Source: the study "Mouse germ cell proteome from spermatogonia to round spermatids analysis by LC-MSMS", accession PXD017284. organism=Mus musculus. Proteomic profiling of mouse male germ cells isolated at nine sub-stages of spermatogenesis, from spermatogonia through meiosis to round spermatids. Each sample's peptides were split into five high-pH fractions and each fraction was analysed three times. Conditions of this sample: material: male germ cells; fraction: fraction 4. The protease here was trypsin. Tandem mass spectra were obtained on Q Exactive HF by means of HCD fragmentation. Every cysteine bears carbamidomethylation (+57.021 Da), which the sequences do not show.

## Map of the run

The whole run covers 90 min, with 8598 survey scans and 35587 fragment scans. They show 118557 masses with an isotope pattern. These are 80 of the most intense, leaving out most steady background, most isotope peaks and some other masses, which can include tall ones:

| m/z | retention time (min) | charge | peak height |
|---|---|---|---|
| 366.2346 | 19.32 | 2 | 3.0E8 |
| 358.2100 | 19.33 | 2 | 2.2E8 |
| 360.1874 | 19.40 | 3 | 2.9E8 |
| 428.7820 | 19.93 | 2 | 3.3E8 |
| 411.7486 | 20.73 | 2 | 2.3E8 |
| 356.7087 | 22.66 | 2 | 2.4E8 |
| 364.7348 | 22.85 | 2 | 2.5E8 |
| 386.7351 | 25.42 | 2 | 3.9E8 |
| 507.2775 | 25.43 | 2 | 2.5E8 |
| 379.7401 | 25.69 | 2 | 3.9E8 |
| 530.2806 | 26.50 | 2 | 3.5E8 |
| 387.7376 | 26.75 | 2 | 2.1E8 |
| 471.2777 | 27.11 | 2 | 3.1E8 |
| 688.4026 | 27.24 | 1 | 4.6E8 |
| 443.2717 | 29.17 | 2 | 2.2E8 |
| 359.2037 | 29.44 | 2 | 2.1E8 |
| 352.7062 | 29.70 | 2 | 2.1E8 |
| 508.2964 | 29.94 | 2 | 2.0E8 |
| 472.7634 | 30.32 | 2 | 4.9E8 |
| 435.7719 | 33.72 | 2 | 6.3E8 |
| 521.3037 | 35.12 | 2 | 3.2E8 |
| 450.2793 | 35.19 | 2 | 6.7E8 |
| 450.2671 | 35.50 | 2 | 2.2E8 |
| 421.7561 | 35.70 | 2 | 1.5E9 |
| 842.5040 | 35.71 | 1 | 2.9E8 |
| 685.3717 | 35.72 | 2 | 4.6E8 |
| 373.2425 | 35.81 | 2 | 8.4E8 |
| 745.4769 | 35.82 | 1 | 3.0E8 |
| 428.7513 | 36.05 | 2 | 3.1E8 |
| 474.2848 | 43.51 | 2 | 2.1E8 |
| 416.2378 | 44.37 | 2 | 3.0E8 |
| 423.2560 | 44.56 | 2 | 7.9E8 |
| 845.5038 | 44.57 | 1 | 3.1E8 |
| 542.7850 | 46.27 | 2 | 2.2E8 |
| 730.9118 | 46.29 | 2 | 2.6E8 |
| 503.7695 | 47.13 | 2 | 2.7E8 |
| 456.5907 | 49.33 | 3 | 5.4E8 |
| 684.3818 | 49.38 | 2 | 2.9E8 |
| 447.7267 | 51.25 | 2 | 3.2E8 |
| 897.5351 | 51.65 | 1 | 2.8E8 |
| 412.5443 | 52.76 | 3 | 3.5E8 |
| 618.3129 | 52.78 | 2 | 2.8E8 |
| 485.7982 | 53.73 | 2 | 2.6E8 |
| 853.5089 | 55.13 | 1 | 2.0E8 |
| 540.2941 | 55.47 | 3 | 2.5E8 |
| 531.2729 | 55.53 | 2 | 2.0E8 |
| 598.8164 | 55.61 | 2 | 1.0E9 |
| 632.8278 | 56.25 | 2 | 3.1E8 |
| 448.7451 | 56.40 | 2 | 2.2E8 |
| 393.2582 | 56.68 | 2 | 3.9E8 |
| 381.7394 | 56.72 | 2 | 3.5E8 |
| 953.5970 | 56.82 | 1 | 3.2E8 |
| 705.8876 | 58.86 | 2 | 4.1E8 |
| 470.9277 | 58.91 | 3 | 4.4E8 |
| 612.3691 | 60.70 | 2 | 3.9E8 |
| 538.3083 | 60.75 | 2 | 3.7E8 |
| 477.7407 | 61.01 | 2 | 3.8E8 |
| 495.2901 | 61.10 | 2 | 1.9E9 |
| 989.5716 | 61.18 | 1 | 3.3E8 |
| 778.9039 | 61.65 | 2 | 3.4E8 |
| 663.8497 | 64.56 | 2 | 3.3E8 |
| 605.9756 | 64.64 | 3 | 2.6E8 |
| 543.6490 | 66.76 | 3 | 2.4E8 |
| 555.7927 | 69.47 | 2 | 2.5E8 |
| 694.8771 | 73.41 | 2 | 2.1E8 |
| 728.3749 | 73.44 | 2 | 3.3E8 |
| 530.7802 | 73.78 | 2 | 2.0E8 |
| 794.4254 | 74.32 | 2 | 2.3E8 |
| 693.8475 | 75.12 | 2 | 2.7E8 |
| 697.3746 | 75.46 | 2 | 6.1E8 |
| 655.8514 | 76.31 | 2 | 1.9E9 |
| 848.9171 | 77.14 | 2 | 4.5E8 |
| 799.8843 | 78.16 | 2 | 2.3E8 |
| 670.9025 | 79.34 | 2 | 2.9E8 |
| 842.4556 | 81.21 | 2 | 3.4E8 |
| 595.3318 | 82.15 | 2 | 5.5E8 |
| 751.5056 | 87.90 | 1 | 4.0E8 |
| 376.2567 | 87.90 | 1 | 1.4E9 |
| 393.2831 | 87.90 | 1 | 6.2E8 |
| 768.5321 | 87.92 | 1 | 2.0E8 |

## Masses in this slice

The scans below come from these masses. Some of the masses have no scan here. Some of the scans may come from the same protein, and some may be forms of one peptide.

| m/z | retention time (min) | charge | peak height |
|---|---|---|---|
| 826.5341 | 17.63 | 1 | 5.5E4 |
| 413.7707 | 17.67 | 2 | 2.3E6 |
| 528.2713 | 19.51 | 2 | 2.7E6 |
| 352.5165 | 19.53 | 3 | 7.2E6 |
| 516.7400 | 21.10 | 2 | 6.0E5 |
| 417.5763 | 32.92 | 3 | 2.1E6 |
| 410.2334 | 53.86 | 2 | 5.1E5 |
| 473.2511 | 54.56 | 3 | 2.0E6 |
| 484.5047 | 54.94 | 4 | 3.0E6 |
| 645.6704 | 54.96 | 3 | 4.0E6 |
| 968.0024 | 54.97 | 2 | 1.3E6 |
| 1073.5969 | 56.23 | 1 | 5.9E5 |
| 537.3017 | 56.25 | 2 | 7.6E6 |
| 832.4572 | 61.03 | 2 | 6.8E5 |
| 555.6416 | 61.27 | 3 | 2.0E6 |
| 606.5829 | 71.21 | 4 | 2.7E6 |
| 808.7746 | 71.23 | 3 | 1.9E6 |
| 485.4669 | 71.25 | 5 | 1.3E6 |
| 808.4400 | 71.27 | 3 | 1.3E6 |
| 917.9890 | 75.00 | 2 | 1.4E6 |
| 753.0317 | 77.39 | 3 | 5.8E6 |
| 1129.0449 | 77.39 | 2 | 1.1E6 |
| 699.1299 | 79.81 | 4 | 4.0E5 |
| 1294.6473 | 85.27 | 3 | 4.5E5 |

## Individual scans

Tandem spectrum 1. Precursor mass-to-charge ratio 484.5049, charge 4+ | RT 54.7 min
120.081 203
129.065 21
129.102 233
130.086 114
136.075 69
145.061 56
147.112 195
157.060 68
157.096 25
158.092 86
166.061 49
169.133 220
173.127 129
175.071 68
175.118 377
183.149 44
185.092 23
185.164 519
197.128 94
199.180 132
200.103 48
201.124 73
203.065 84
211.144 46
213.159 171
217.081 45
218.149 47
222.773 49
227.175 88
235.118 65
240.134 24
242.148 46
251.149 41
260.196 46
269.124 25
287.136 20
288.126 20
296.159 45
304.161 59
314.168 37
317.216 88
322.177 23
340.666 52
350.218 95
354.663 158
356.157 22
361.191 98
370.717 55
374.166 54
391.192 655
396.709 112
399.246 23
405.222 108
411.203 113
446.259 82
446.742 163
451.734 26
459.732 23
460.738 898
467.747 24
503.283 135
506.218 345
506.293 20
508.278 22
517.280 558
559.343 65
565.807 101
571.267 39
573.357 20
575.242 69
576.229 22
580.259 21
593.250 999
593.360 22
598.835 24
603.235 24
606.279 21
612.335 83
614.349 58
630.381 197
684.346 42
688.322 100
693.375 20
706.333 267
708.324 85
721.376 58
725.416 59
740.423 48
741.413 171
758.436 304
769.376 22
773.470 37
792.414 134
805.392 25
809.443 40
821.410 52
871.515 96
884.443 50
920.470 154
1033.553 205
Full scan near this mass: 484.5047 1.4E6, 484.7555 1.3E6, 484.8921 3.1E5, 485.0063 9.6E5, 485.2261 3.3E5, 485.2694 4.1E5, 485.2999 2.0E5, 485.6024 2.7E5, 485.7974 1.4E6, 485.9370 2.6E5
Possible sequences:
1. VLHSFHAQLPVLSDSER (99%)
From: Nuclear pore complex protein Nup88 (Nup88, Q8CEC0)
Annotated peaks: Imm-F at 120.081 | y(1)-NH3 at 158.092 | internal-PV-CO at 169.133 | internal-LS-CO at 173.127 | internal-SD-CO at 175.071 | y(1) at 175.118 | internal-LP-CO at 183.149 | a(2) at 185.164 | internal-PV at 197.128 | internal-AQ at 200.103 | internal-LS at 201.124 | internal-SD at 203.065 | internal-LP at 211.144 | b(2) at 213.159 | internal-SE at 217.081 | internal-QL at 242.148 | internal-LH at 251.149 | y(2)-NH3 at 287.136 | y(5)-H2O(2+) at 288.126 | y(2) at 304.161 | b(3) at 350.218 | b(6)(2+) at 361.191 | y(3)-NH3 at 374.166 | y(3) at 391.192 | b(7)(2+) at 396.709 | y(8)(2+) at 451.734 | b(8)(2+) at 460.738 | y(4) at 506.218 | b(9)(2+) at 517.280 | b(10)(2+) at 565.807 | y(5)-H2O at 575.242 | y(5)-NH3 at 576.229 | y(5) at 593.250 | y(6)-H2O at 688.322 | y(6) at 706.333 | b(6) at 721.376 | b(7) at 792.414 | y(8)-H2O at 884.443 | b(8) at 920.470 | b(9) at 1033.553

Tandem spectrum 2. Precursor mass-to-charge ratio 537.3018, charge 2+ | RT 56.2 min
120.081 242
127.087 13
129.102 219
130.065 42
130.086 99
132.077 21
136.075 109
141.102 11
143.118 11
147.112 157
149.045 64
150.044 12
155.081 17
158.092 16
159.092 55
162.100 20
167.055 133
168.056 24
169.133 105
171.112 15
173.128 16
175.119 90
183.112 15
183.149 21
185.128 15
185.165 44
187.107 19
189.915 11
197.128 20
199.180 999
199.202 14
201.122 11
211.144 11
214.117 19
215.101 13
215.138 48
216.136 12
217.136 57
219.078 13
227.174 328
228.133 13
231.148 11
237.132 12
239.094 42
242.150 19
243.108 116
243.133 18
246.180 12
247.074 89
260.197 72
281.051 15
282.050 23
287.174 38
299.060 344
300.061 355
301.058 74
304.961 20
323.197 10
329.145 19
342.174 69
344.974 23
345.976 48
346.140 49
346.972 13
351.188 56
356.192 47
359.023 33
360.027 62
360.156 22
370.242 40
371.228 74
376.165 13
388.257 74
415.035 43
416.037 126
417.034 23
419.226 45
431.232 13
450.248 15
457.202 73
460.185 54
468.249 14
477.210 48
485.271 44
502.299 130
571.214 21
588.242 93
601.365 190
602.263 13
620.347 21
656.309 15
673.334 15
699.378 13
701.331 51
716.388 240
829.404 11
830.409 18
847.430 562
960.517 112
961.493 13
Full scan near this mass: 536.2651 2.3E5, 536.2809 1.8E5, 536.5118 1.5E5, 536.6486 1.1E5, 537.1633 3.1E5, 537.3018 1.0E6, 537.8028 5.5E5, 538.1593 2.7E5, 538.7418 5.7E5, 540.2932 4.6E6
Possible sequences:
1. LLMDVNQLK (99%)
From: BRCA1-A complex subunit Abraxas 1 (Abraxas1, Q8BPZ8)
Annotated peaks: y(1)-H2O at 129.102 | y(1)-NH3 at 130.086 | y(1) at 147.112 | internal-DV-CO at 187.107 | a(2) at 199.180 | internal-VN at 214.117 | internal-DV at 215.101 | internal-MD-CO at 219.078 | b(2) at 227.174 | internal-QL at 242.150 | internal-NQ at 243.108 | internal-MD at 247.074 | y(2) at 260.197 | internal-DVN at 329.145 | internal-VNQ at 342.174 | internal-MDV at 346.140 | internal-NQL at 356.192 | internal-LMD at 360.156 | y(3)-H2O at 370.242 | y(3)-NH3 at 371.228 | y(3) at 388.257 | internal-DVNQ at 457.202 | internal-MDVN at 460.185 | y(4)-NH3 at 485.271 | y(4) at 502.299 | y(5) at 601.365 | y(6) at 716.388 | y(7)-NH3 at 830.409 | y(7) at 847.430 | y(8) at 960.517

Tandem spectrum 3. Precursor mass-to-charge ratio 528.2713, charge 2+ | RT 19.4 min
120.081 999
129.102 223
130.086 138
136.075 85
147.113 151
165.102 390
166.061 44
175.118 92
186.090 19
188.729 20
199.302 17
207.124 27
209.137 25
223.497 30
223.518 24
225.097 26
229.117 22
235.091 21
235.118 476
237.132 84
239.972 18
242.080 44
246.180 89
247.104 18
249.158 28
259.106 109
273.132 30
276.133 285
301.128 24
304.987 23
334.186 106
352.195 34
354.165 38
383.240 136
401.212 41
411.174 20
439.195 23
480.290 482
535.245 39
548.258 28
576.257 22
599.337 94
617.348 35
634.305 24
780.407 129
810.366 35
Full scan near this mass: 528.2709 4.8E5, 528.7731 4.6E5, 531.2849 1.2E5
Possible sequences:
1. FQYHPHVK (99%)
From: DDB1- and CUL4-associated factor 13 (Dcaf13, Q6PAC3)
Annotated peaks: Imm-F at 120.081 | y(1)-H2O at 129.102 | y(1)-NH3 at 130.086 | Imm-Y at 136.075 | y(1) at 147.113 | internal-HP-CO at 207.124 | internal-HV-CO at 209.137 | internal-HP at 235.118 | internal-HV at 237.132 | y(2) at 246.180 | b(2)-NH3 at 259.106 | internal-YH-CO at 273.132 | b(2) at 276.133 | internal-YH at 301.128 | internal-PHV at 334.186 | y(3) at 383.240 | b(3) at 439.195 | y(4) at 480.290 | a(4) at 548.258 | b(4) at 576.257 | y(5) at 617.348 | y(6) at 780.407 | b(6) at 810.366

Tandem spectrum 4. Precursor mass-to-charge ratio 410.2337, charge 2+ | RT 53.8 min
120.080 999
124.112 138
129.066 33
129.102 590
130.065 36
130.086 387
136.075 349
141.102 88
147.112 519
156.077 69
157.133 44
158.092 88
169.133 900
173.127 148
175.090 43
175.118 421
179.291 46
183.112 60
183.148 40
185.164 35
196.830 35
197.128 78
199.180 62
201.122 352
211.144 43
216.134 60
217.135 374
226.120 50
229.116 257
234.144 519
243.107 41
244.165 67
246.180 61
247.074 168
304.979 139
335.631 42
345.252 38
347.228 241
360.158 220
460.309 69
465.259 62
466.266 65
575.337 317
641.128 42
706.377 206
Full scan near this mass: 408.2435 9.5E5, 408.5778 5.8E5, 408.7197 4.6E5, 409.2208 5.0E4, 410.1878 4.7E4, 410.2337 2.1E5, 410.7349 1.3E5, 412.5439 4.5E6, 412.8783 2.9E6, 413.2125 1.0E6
Possible sequences:
1. LMDLLSK (85%)
2. IMDLLSK (15%)
These differ only by I and L, which have the same mass.
From: Chondroitin sulfate synthase 2 (Chpf, Q6IQX7) (or a close relative)
Annotated peaks (top candidate): y(1)-H2O at 129.102 | y(1)-NH3 at 130.086 | y(1) at 147.112 | y(2)-H2O at 216.134 | a(2) at 217.135 | y(2) at 234.144 | y(3) at 347.228 | b(3) at 360.158 | y(4) at 460.309 | y(5) at 575.337 | y(6) at 706.377

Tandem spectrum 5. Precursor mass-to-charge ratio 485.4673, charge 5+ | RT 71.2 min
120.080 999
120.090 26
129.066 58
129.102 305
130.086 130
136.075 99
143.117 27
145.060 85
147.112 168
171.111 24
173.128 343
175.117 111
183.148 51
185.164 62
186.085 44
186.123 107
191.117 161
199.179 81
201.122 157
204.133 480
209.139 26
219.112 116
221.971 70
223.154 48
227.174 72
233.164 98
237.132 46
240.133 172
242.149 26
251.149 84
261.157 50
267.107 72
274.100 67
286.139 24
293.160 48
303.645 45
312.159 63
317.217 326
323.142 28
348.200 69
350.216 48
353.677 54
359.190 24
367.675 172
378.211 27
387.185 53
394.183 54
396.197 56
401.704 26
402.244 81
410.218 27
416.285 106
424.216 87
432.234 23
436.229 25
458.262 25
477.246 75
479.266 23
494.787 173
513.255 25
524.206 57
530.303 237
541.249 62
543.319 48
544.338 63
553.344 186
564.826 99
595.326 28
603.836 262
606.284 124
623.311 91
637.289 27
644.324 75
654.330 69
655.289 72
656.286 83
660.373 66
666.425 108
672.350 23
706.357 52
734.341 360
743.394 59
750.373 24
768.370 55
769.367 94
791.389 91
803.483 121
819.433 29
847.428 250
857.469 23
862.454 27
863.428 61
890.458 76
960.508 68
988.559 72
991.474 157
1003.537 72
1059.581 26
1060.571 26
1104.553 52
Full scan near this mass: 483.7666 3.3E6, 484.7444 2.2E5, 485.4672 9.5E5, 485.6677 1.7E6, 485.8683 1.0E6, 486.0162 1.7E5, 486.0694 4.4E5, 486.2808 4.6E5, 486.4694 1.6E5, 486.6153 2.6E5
Possible sequences:
1. GSLPIHEEQLLFAGQHIHVLGK (99%)
From: PAS domain-containing serine/threonine-protein kinase (Pask, Q8CEE6)
Annotated peaks: Imm-F at 120.080 | internal-AG at 129.066 | y(1)-H2O at 129.102 | y(1)-NH3 at 130.086 | internal-LG-CO at 143.117 | b(2) at 145.060 | y(1) at 147.112 | internal-LG at 171.111 | internal-SL-CO at 173.128 | internal-GQ at 186.085 | y(2)-H2O at 186.123 | internal-FA-CO at 191.117 | internal-LL-CO at 199.179 | internal-SL at 201.122 | y(2) at 204.133 | internal-HV-CO at 209.139 | internal-FA at 219.112 | internal-IH-CO at 223.154 | internal-LL at 227.174 | internal-LF-CO at 233.164 | internal-HV at 237.132 | b(3)-H2O at 240.133 | internal-QL at 242.149 | internal-IH at 251.149 | internal-LF at 261.157 | internal-HE at 267.107 | y(3) at 317.217 | internal-GQH at 323.142 | internal-PIH at 348.200 | internal-IHV at 350.216 | internal-AGQH at 394.183 | y(7)(2+) at 402.244 | y(4) at 416.285 | internal-GQHI at 436.229 | internal-PIHE at 477.246 | y(9)(2+) at 494.787 | internal-HEEQ at 524.206 | y(10)(2+) at 530.303 | y(5) at 553.344 | y(11)-NH3(2+) at 595.326 | y(11)(2+) at 603.836 | internal-PIHEE at 606.284 | y(12)(2+) at 660.373 | y(6) at 666.425 | internal-PIHEEQ at 734.341 | y(7) at 803.483 | b(8) at 863.428 | y(9) at 988.559 | b(9) at 991.474 | b(10) at 1104.553

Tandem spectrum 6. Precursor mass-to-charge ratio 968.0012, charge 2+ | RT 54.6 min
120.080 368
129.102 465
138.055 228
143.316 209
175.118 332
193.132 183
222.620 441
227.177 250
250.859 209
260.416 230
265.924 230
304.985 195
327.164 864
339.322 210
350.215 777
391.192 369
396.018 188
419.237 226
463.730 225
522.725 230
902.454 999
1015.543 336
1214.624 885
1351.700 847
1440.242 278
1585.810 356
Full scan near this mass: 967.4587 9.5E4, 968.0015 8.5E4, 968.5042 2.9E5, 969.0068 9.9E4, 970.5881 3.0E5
Same neutral mass as scan 1, in a different charge state and at about the same time. Shared peaks include that scan's b(3), y(1) and y(3).
Possible sequences:
1. VLHSFHAQLPVLSDSER (90%)
From: Nuclear pore complex protein Nup88 (Nup88, Q8CEC0)
Annotated peaks: Imm-F at 120.080 | y(1) at 175.118 | b(3) at 350.215 | y(3) at 391.192 | b(4)-H2O at 419.237 | y(8) at 902.454 | y(9) at 1015.543 | y(11) at 1214.624 | y(12) at 1351.700 | y(14) at 1585.810

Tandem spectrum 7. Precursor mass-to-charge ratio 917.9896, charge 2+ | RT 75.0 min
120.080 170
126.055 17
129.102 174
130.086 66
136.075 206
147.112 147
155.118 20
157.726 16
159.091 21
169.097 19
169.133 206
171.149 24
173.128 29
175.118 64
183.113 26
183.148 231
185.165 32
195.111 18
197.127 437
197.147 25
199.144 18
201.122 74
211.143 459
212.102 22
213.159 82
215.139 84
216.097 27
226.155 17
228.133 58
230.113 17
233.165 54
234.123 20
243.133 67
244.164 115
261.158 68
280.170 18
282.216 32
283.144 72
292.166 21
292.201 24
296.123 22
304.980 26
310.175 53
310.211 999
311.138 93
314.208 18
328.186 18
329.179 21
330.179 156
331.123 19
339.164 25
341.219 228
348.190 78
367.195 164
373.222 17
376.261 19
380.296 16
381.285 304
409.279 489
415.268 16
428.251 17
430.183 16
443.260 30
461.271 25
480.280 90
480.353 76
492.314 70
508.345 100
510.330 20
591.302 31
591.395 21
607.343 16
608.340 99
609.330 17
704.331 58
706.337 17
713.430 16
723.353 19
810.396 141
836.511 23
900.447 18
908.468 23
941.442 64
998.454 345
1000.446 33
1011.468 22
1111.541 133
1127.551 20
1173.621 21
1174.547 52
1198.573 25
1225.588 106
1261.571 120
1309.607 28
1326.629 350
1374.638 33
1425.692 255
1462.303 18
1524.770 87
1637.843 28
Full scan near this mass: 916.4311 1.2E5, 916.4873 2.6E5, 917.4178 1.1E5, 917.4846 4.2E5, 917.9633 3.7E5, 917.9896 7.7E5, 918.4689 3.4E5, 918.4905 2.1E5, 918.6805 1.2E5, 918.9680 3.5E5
Possible sequences:
1. VPLVVTNLGMSDQLGYK with an M+1 precursor (99%)
From: BRCA1-A complex subunit Abraxas 1 (Abraxas1, Q8BPZ8)
Annotated peaks: y(1)-H2O at 129.102 | y(1)-NH3 at 130.086 | Imm-Y at 136.075 | y(1) at 147.112 | a(2) at 169.133 | internal-VV-CO at 171.149 | internal-VT-CO at 173.128 | internal-VT-H2O at 183.113 | internal-PL-CO at 183.148 | internal-LV-CO at 185.165 | b(2) at 197.127 | internal-VV at 199.144 | internal-VT at 201.122 | internal-PL at 211.143 | internal-LV at 213.159 | internal-TN at 216.097 | internal-NL at 228.133 | a(3) at 282.216 | y(2)-H2O at 292.166 | b(3)-H2O at 292.201 | y(2) at 310.175 | b(3) at 310.211 | internal-TNL at 329.179 | internal-SDQ at 331.123 | y(3) at 367.195 | a(4) at 381.285 | b(4) at 409.279 | internal-VTNL at 428.251 | y(4) at 480.280 | a(5) at 480.353 | b(5) at 508.345 | internal-PLVVT at 510.330 | y(5) at 608.340 | y(6)-NH3 at 706.337 | y(6) at 723.353 | y(7) at 810.396 | b(8) at 836.511 | y(8) at 941.442 | y(9) at 998.454 | y(10) at 1111.541 | y(11) at 1225.588 | y(12)-NH3 at 1309.607 | y(12) at 1326.629 | y(13) at 1425.692 | y(14) at 1524.770 | y(15) at 1637.843

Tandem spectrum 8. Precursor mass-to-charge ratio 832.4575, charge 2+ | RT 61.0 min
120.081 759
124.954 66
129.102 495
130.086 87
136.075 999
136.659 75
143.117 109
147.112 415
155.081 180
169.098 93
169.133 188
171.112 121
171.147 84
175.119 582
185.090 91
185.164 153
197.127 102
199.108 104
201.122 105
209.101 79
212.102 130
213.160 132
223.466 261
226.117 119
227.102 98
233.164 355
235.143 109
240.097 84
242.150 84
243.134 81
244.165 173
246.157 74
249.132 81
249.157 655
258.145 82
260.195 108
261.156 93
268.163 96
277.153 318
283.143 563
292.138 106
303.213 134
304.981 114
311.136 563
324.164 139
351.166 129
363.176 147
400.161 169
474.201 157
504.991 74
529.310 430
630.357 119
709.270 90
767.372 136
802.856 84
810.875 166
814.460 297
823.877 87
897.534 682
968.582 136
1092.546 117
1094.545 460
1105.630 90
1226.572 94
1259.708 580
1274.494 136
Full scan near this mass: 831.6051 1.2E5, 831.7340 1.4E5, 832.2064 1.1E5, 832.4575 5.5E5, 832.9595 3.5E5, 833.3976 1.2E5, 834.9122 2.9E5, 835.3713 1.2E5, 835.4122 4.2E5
Possible sequences:
1. YLQPGHAPALLENLK (90%)
From: MORC family CW-type zinc finger protein 1 (Morc1, Q9WVL5)
Annotated peaks: y(1)-H2O at 129.102 | y(1)-NH3 at 130.086 | Imm-Y at 136.075 | y(1) at 147.112 | a(2) at 249.157 | y(2) at 260.195 | b(2) at 277.153 | internal-PGH at 292.138 | internal-PGHA at 363.176 | y(12)(2+) at 630.357 | b(7) at 767.372 | y(8) at 897.534 | y(9) at 968.582 | y(10) at 1105.630 | y(12) at 1259.708

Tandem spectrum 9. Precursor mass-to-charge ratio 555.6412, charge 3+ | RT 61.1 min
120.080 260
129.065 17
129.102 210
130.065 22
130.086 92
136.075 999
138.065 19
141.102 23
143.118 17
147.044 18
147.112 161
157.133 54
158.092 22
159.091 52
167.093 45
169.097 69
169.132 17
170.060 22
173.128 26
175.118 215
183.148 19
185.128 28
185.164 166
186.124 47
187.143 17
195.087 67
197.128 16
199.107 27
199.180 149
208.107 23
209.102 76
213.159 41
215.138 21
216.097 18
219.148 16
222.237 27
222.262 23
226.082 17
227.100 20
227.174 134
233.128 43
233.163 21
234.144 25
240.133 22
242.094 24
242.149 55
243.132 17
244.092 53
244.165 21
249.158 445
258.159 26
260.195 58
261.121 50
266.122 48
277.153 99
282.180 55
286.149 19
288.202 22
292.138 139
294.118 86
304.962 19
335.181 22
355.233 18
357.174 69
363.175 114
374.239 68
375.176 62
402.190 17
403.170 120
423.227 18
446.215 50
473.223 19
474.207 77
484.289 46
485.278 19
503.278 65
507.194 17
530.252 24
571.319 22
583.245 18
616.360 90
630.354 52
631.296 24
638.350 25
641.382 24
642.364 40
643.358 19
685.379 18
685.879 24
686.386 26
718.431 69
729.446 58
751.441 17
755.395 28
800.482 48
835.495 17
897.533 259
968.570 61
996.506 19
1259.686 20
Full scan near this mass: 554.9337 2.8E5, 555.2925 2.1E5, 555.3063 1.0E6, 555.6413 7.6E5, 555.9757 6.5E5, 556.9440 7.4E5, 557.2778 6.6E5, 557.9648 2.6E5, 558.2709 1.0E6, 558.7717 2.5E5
Possible sequences:
1. YLQPGHAPALLENLK with an M+1 precursor (99%)
From: MORC family CW-type zinc finger protein 1 (Morc1, Q9WVL5)
Annotated peaks: y(1)-H2O at 129.102 | y(1)-NH3 at 130.086 | Imm-Y at 136.075 | internal-AP-CO at 141.102 | y(1) at 147.112 | internal-AL-CO at 157.133 | internal-GH-CO at 167.093 | internal-AP at 169.097 | internal-AL at 185.128 | internal-GH at 195.087 | internal-LL-CO at 199.180 | internal-HA at 209.102 | internal-LE-CO at 215.138 | internal-EN-CO at 216.097 | internal-EN-H2O at 226.082 | internal-LL at 227.174 | internal-APA at 240.133 | internal-LQ at 242.149 | internal-LE at 243.132 | internal-EN at 244.092 | a(2) at 249.158 | y(2) at 260.195 | internal-GHA at 266.122 | b(2) at 277.153 | internal-PAL at 282.180 | internal-PGH at 292.138 | internal-LEN at 357.174 | internal-PGHA at 363.175 | y(3) at 374.239 | y(4) at 503.278 | y(5) at 616.360 | y(12)(2+) at 630.354 | internal-PALLEN at 638.350 | y(13)-H2O(2+) at 685.379 | y(13)-H2O(2+) iso1 at 685.879 | y(13)-H2O(2+) iso2 at 686.386 | y(6) at 729.446 | y(7) at 800.482 | y(8) at 897.533 | y(9) at 968.570

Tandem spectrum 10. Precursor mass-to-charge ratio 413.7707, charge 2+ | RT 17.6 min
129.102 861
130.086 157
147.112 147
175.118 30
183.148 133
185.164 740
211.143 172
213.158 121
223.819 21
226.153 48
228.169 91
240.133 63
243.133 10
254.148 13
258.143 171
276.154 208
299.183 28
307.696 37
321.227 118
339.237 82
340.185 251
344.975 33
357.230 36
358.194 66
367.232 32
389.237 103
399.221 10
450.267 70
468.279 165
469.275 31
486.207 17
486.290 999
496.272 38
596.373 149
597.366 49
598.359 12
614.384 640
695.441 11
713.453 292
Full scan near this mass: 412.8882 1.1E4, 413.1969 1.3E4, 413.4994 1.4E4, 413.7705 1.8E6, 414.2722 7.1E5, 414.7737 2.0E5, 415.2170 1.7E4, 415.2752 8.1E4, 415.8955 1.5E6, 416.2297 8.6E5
Possible sequences:
1. IVKPLEK (99%)
From: Nestin (Nes, Q6P5H2)
Annotated peaks: y(1)-H2O at 129.102 | y(1)-NH3 at 130.086 | y(1) at 147.112 | a(2) at 185.164 | b(4)-NH3(2+) at 211.143 | b(2) at 213.158 | internal-KP at 226.153 | internal-VK at 228.169 | internal-LE at 243.133 | y(2)-H2O at 258.143 | y(2) at 276.154 | y(5)-NH3(2+) at 299.183 | y(5)(2+) at 307.696 | internal-KPL at 339.237 | internal-PLE at 340.185 | y(6)(2+) at 357.230 | y(3) at 389.237 | y(4)-H2O at 468.279 | y(4) at 486.290 | y(5)-H2O at 596.373 | y(5) at 614.384 | y(6)-H2O at 695.441 | y(6) at 713.453

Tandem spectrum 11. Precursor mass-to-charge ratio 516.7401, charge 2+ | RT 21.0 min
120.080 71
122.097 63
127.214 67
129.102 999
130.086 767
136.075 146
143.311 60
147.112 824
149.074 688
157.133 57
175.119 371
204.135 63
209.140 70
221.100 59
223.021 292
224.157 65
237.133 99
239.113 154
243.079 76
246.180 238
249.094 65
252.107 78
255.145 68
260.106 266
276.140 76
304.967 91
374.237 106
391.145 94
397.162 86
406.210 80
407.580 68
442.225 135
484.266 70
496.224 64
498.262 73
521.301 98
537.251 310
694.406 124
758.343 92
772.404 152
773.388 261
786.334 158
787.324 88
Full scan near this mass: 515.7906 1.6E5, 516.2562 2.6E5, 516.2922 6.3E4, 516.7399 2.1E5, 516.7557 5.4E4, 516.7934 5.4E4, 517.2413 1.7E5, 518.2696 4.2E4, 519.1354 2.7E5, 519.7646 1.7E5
Possible sequences:
1. MQHVMCVK (99%)
From: DDB1- and CUL4-associated factor 13 (Dcaf13, Q6PAC3)
Annotated peaks: y(1)-H2O at 129.102 | y(1)-NH3 at 130.086 | y(1) at 147.112 | b(2)-NH3 at 243.079 | y(2) at 246.180 | b(2) at 260.106 | internal-VMC at 391.145 | b(3) at 397.162 | y(3) at 406.210 | y(4) at 537.251

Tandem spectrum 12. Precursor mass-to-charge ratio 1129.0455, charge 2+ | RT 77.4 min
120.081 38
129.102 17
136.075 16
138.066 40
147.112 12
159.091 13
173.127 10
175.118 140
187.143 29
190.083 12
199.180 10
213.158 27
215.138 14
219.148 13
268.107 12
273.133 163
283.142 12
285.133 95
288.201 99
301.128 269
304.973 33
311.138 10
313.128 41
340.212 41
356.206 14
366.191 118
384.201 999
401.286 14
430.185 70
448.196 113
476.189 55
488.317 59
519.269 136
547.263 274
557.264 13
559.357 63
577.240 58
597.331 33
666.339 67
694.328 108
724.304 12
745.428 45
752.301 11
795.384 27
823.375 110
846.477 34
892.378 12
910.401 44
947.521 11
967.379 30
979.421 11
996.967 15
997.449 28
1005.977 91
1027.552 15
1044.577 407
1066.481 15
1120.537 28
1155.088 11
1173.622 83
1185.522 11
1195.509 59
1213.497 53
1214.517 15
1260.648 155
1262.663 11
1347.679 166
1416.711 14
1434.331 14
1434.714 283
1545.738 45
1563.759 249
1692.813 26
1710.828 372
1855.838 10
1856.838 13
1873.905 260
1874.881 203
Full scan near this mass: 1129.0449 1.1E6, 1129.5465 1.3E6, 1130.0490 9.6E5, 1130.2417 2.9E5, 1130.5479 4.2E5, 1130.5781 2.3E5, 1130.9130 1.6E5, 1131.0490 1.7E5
Possible sequences:
1. VFHYFESSSEPTTWASIIR (99%)
From: Focal adhesion kinase 1 (Ptk2, P34152)
Annotated peaks: Imm-F at 120.081 | Imm-Y at 136.075 | Imm-W at 159.091 | y(1) at 175.118 | a(2) at 219.148 | internal-HY-CO at 273.133 | internal-YF-CO at 283.142 | internal-FH at 285.133 | y(2) at 288.201 | internal-HY at 301.128 | internal-YF at 311.138 | a(3) at 356.206 | b(3)-H2O at 366.191 | b(3) at 384.201 | y(3) at 401.286 | internal-FHY at 448.196 | y(4) at 488.317 | a(4) at 519.269 | b(4) at 547.263 | y(5) at 559.357 | internal-HYFE at 577.240 | a(5) at 666.339 | b(5) at 694.328 | y(6) at 745.428 | b(6) at 823.375 | y(7) at 846.477 | b(7) at 910.401 | y(8) at 947.521 | b(8)-H2O at 979.421 | y(17)-H2O(2+) at 996.967 | b(8) at 997.449 | y(17)(2+) at 1005.977 | y(9)-NH3 at 1027.552 | y(9) at 1044.577 | precursor-NH3(2+) at 1120.537 | y(10) at 1173.622 | a(10) at 1185.522 | b(10)-H2O at 1195.509 | b(10) at 1213.497 | y(11) at 1260.648 | y(12) at 1347.679 | y(13)-H2O at 1416.711 | y(13) at 1434.714 | y(14)-H2O at 1545.738 | y(14) at 1563.759 | y(15)-H2O at 1692.813 | y(15) at 1710.828 | y(16) at 1873.905

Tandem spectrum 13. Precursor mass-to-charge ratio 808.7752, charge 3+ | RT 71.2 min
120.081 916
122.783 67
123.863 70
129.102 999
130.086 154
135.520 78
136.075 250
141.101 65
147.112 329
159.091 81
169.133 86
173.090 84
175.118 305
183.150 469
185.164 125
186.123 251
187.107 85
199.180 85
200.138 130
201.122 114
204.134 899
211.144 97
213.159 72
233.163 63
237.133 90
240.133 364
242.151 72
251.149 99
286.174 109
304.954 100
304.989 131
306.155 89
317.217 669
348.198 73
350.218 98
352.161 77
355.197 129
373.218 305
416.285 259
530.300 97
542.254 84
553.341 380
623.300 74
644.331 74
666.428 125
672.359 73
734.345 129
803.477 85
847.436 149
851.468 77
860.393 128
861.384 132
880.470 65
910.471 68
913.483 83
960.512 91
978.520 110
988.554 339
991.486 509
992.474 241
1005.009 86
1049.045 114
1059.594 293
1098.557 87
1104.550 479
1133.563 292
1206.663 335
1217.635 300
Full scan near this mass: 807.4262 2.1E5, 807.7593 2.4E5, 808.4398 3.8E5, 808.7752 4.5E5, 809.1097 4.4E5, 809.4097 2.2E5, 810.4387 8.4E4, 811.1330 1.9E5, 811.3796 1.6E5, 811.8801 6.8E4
Possible sequences:
1. GSLPIHEEQLLFAGQHIHVLGK with an M+1 precursor (99%)
From: PAS domain-containing serine/threonine-protein kinase (Pask, Q8CEE6)
Annotated peaks: Imm-F at 120.081 | y(1)-H2O at 129.102 | y(1)-NH3 at 130.086 | y(1) at 147.112 | internal-LP-CO at 183.150 | internal-VL-CO at 185.164 | y(2)-H2O at 186.123 | y(2)-NH3 at 187.107 | internal-SL at 201.122 | y(2) at 204.134 | internal-LP at 211.144 | internal-VL at 213.159 | internal-HV at 237.133 | b(3)-H2O at 240.133 | internal-IH at 251.149 | y(3) at 317.217 | internal-PIH at 348.198 | internal-IHV at 350.218 | b(4) at 355.197 | y(4) at 416.285 | y(10)(2+) at 530.300 | y(5) at 553.341 | y(6) at 666.428 | internal-PIHEEQ at 734.345 | y(7) at 803.477 | y(17)(2+) at 978.520 | y(9) at 988.554 | b(9) at 991.486 | y(10) at 1059.594 | b(10) at 1104.550 | y(11) at 1206.663 | b(11) at 1217.635

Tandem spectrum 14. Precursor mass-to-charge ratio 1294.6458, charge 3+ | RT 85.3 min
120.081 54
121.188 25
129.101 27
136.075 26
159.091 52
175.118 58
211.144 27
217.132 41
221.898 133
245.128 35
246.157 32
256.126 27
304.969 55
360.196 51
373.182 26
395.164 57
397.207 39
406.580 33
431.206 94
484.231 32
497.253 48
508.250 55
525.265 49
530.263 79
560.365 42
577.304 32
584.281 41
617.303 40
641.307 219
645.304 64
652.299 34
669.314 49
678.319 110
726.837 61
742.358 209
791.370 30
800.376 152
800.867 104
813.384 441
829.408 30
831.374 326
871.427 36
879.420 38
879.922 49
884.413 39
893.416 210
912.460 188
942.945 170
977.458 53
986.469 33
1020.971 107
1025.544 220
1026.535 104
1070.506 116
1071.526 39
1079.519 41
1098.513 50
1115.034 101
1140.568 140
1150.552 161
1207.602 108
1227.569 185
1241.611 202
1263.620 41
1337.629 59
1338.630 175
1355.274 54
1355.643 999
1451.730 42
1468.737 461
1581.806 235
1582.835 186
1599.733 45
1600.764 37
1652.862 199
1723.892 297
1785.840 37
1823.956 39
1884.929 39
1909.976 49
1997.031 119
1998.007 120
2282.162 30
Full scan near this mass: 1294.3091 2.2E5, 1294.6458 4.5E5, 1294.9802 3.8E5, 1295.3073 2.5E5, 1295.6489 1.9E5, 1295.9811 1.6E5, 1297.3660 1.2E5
Possible sequences:
1. EAHGLHGEPGLEQPFWVSSVAALLNTDLVATGSHNAR with an M+1 precursor (98%)
From: U3 small nucleolar RNA-interacting protein 2 (Rrp9, Q91WM3)
Annotated peaks: Imm-F at 120.081 | Imm-W at 159.091 | y(1) at 175.118 | internal-PF-CO at 217.132 | internal-PF at 245.128 | y(2) at 246.157 | y(3) at 360.196 | internal-QPF at 373.182 | b(4) at 395.164 | internal-EPGL at 397.207 | internal-PFW at 431.206 | b(10)-H2O(2+) at 484.231 | y(4) at 497.253 | b(5) at 508.250 | internal-PGLEQ at 525.265 | y(5) at 584.281 | internal-PFWVS at 617.303 | y(6) at 641.307 | b(6) at 645.304 | b(13)-H2O(2+) at 669.314 | b(13)(2+) at 678.319 | b(14)(2+) at 726.837 | y(7) at 742.358 | b(15)-H2O(2+) at 791.370 | b(15)(2+) at 800.376 | y(8) at 813.384 | b(8) at 831.374 | b(16)-H2O(2+) at 884.413 | b(16)(2+) at 893.416 | y(9) at 912.460 | b(17)(2+) at 942.945 | b(18)-H2O(2+) at 977.458 | b(18)(2+) at 986.469 | b(19)-H2O(2+) at 1020.971 | y(10) at 1025.544 | b(20)-H2O(2+) at 1070.506 | b(20)(2+) at 1079.519 | b(11) at 1098.513 | b(21)(2+) at 1115.034 | y(11) at 1140.568 | b(22)(2+) at 1150.552 | b(12) at 1227.569 | y(12) at 1241.611 | b(24)(2+) at 1263.620 | b(13)-H2O at 1337.629 | b(13)-NH3 at 1338.630 | b(13) at 1355.643 | y(14)-NH3 at 1451.730 | y(14) at 1468.737 | y(15) at 1581.806 | b(15) at 1599.733 | y(16) at 1652.862 | y(17) at 1723.892 | b(16) at 1785.840 | b(17) at 1884.929 | y(19) at 1909.976 | y(20) at 1997.031 | y(22) at 2282.162

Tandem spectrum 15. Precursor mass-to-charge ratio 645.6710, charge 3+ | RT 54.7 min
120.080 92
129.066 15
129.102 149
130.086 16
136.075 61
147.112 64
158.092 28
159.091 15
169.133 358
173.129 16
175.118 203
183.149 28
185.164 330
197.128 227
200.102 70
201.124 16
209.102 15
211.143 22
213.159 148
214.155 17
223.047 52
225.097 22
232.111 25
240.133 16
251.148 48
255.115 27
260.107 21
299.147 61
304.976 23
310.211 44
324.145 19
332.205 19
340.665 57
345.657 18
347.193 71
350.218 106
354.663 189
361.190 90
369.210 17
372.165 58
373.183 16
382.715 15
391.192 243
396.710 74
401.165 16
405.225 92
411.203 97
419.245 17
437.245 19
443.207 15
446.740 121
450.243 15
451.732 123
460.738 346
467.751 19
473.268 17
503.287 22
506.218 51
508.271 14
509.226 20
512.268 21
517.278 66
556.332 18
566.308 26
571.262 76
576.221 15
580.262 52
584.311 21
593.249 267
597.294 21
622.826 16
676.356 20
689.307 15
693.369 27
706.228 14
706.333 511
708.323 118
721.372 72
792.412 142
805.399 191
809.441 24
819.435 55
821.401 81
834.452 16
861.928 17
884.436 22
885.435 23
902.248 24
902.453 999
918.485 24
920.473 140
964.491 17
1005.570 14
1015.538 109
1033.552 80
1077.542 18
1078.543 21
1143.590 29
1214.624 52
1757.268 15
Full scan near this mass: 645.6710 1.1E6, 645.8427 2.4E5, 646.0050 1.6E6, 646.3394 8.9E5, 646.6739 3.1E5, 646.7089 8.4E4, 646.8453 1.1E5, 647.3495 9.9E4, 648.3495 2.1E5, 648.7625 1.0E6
The same neutral mass as scan 1, in a different charge state and at about the same time. Recurring here: that scan's b(9), b(9)(2+), y(1), y(3), y(4), y(5), y(6) and y(8)(2+).
Possible sequences:
1. VLHSFHAQLPVLSDSER (99%)
From: Nuclear pore complex protein Nup88 (Nup88, Q8CEC0)
Annotated peaks: Imm-F at 120.080 | y(1)-NH3 at 158.092 | internal-PV-CO at 169.133 | internal-LS-CO at 173.129 | y(1) at 175.118 | internal-LP-CO at 183.149 | a(2) at 185.164 | internal-PV at 197.128 | internal-AQ at 200.102 | internal-LS at 201.124 | internal-HA at 209.102 | internal-LP at 211.143 | b(2) at 213.159 | internal-HS at 225.097 | internal-LH at 251.148 | internal-LPV at 310.211 | b(3)-H2O at 332.205 | b(3) at 350.218 | b(6)(2+) at 361.190 | internal-HSF at 372.165 | y(3)-H2O at 373.183 | y(3) at 391.192 | b(7)(2+) at 396.710 | b(4) at 437.245 | internal-HAQL at 450.243 | y(8)(2+) at 451.732 | b(8)(2+) at 460.738 | y(4) at 506.218 | y(9)(2+) at 508.271 | internal-HSFH at 509.226 | internal-PVLSD at 512.268 | b(9)(2+) at 517.278 | b(5)-H2O at 566.308 | y(5)-NH3 at 576.221 | b(5) at 584.311 | y(5) at 593.249 | y(12)(2+) at 676.356 | y(6)-NH3 at 689.307 | y(6) at 706.333 | b(6) at 721.372 | b(7) at 792.412 | y(7) at 805.399 | y(15)(2+) at 861.928 | y(8)-H2O at 884.436 | y(8)-NH3 at 885.435 | y(8) at 902.453 | b(8) at 920.473 | y(9) at 1015.538 | b(9) at 1033.552 | y(10) at 1143.590 | y(11) at 1214.624

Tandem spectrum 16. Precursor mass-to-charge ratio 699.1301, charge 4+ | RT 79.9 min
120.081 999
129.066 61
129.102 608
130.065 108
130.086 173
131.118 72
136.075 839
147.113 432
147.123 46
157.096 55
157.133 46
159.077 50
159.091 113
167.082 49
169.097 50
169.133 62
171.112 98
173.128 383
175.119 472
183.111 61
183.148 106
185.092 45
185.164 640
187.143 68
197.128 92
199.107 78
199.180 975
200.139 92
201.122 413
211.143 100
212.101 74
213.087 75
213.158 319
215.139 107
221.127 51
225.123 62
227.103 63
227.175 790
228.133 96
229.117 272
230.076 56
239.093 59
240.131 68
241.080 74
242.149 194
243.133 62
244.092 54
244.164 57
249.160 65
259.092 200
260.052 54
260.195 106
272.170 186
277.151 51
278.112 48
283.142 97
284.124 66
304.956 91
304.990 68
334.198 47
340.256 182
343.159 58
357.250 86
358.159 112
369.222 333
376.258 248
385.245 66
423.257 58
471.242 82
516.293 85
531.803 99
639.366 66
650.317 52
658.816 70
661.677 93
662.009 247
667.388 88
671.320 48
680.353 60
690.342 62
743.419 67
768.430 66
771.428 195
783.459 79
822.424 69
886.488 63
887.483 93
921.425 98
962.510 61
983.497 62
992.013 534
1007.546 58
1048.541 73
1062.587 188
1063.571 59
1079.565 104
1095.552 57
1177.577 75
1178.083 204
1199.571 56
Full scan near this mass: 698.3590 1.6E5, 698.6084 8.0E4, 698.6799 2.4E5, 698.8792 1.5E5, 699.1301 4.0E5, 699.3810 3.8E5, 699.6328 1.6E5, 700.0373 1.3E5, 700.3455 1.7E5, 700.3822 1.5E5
Possible sequences:
1. IILVEELPNQFYRDPNALHEILR with an M+1 precursor (85%)
From: Cell cycle checkpoint protein RAD17 (Rad17, Q6NXW6)
Annotated peaks: Imm-F at 120.081 | Imm-Y at 136.075 | y(1) at 175.119 | a(2) at 199.180 | b(2) at 227.175 | y(5)(2+) at 334.198 | b(3) at 340.256 | internal-VEE at 358.159 | internal-LVEE at 471.242 | y(9)(2+) at 531.803 | y(16)(3+) at 661.677 | y(16)(3+) iso1 at 662.009 | y(5) at 667.388 | y(13)(2+) at 822.424 | b(16)-H2O(2+) at 962.510 | y(16)-NH3(2+) at 983.497 | y(16)(2+) at 992.013 | y(17)(2+) at 1048.541 | y(9) at 1062.587 | b(18)(2+) at 1063.571 | y(19)(2+) at 1177.577 | y(19)(2+) iso1 at 1178.083

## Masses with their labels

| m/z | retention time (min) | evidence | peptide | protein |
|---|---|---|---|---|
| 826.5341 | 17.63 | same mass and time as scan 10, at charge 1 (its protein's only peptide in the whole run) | IVKPLEK | Nes (rests on one peptide) |
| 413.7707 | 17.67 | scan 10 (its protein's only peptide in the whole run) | IVKPLEK | Nes (rests on one peptide) |
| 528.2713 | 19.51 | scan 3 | FQYHPHVK | Dcaf13 |
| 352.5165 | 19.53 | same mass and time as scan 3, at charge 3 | FQYHPHVK | Dcaf13 |
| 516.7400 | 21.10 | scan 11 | MQHVMCVK | Dcaf13 |
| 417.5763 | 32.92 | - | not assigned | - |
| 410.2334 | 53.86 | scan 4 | LMDLLSK | Chpf (or a close relative) |
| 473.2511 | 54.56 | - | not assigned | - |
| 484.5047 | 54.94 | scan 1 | VLHSFHAQLPVLSDSER | Nup88 |
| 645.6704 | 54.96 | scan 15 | VLHSFHAQLPVLSDSER | Nup88 |
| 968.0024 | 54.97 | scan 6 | VLHSFHAQLPVLSDSER | Nup88 |
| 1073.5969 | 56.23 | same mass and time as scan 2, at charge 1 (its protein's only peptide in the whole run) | LLMDVNQLK | Abraxas1 (rests on one peptide) |
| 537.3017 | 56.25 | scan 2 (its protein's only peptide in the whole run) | LLMDVNQLK | Abraxas1 (rests on one peptide) |
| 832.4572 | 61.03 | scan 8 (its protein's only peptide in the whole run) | YLQPGHAPALLENLK | Morc1 (rests on one peptide) |
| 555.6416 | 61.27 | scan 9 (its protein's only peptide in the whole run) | YLQPGHAPALLENLK with an M+1 precursor | Morc1 (rests on one peptide) |
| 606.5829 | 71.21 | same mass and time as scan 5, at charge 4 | GSLPIHEEQLLFAGQHIHVLGK | Pask |
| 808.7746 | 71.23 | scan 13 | GSLPIHEEQLLFAGQHIHVLGK with an M+1 precursor | Pask |
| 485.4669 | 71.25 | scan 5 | GSLPIHEEQLLFAGQHIHVLGK | Pask |
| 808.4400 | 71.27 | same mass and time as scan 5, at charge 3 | GSLPIHEEQLLFAGQHIHVLGK | Pask |
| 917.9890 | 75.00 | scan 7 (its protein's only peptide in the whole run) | VPLVVTNLGMSDQLGYK with an M+1 precursor | Abraxas1 (rests on one peptide) |
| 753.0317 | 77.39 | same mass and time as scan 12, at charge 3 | VFHYFESSSEPTTWASIIR | Ptk2 |
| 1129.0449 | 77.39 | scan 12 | VFHYFESSSEPTTWASIIR | Ptk2 |
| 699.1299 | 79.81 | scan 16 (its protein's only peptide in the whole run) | IILVEELPNQFYRDPNALHEILR with an M+1 precursor | Rad17 (rests on one peptide) |
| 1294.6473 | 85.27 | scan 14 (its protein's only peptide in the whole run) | EAHGLHGEPGLEQPFWVSSVAALLNTDLVATGSHNAR with an M+1 precursor | Rrp9 (rests on one peptide) |

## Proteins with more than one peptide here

- Scans 2 and 7: 2 peptides of BRCA1-A complex subunit Abraxas 1 (Abraxas1, Q8BPZ8). These scans cover residues 164-180 and 243-251 of its 407 residues.
- Scans 3 and 11: 2 peptides of DDB1- and CUL4-associated factor 13 (Dcaf13, Q6PAC3). These scans cover residues 325-332 and 381-388 of its 445 residues.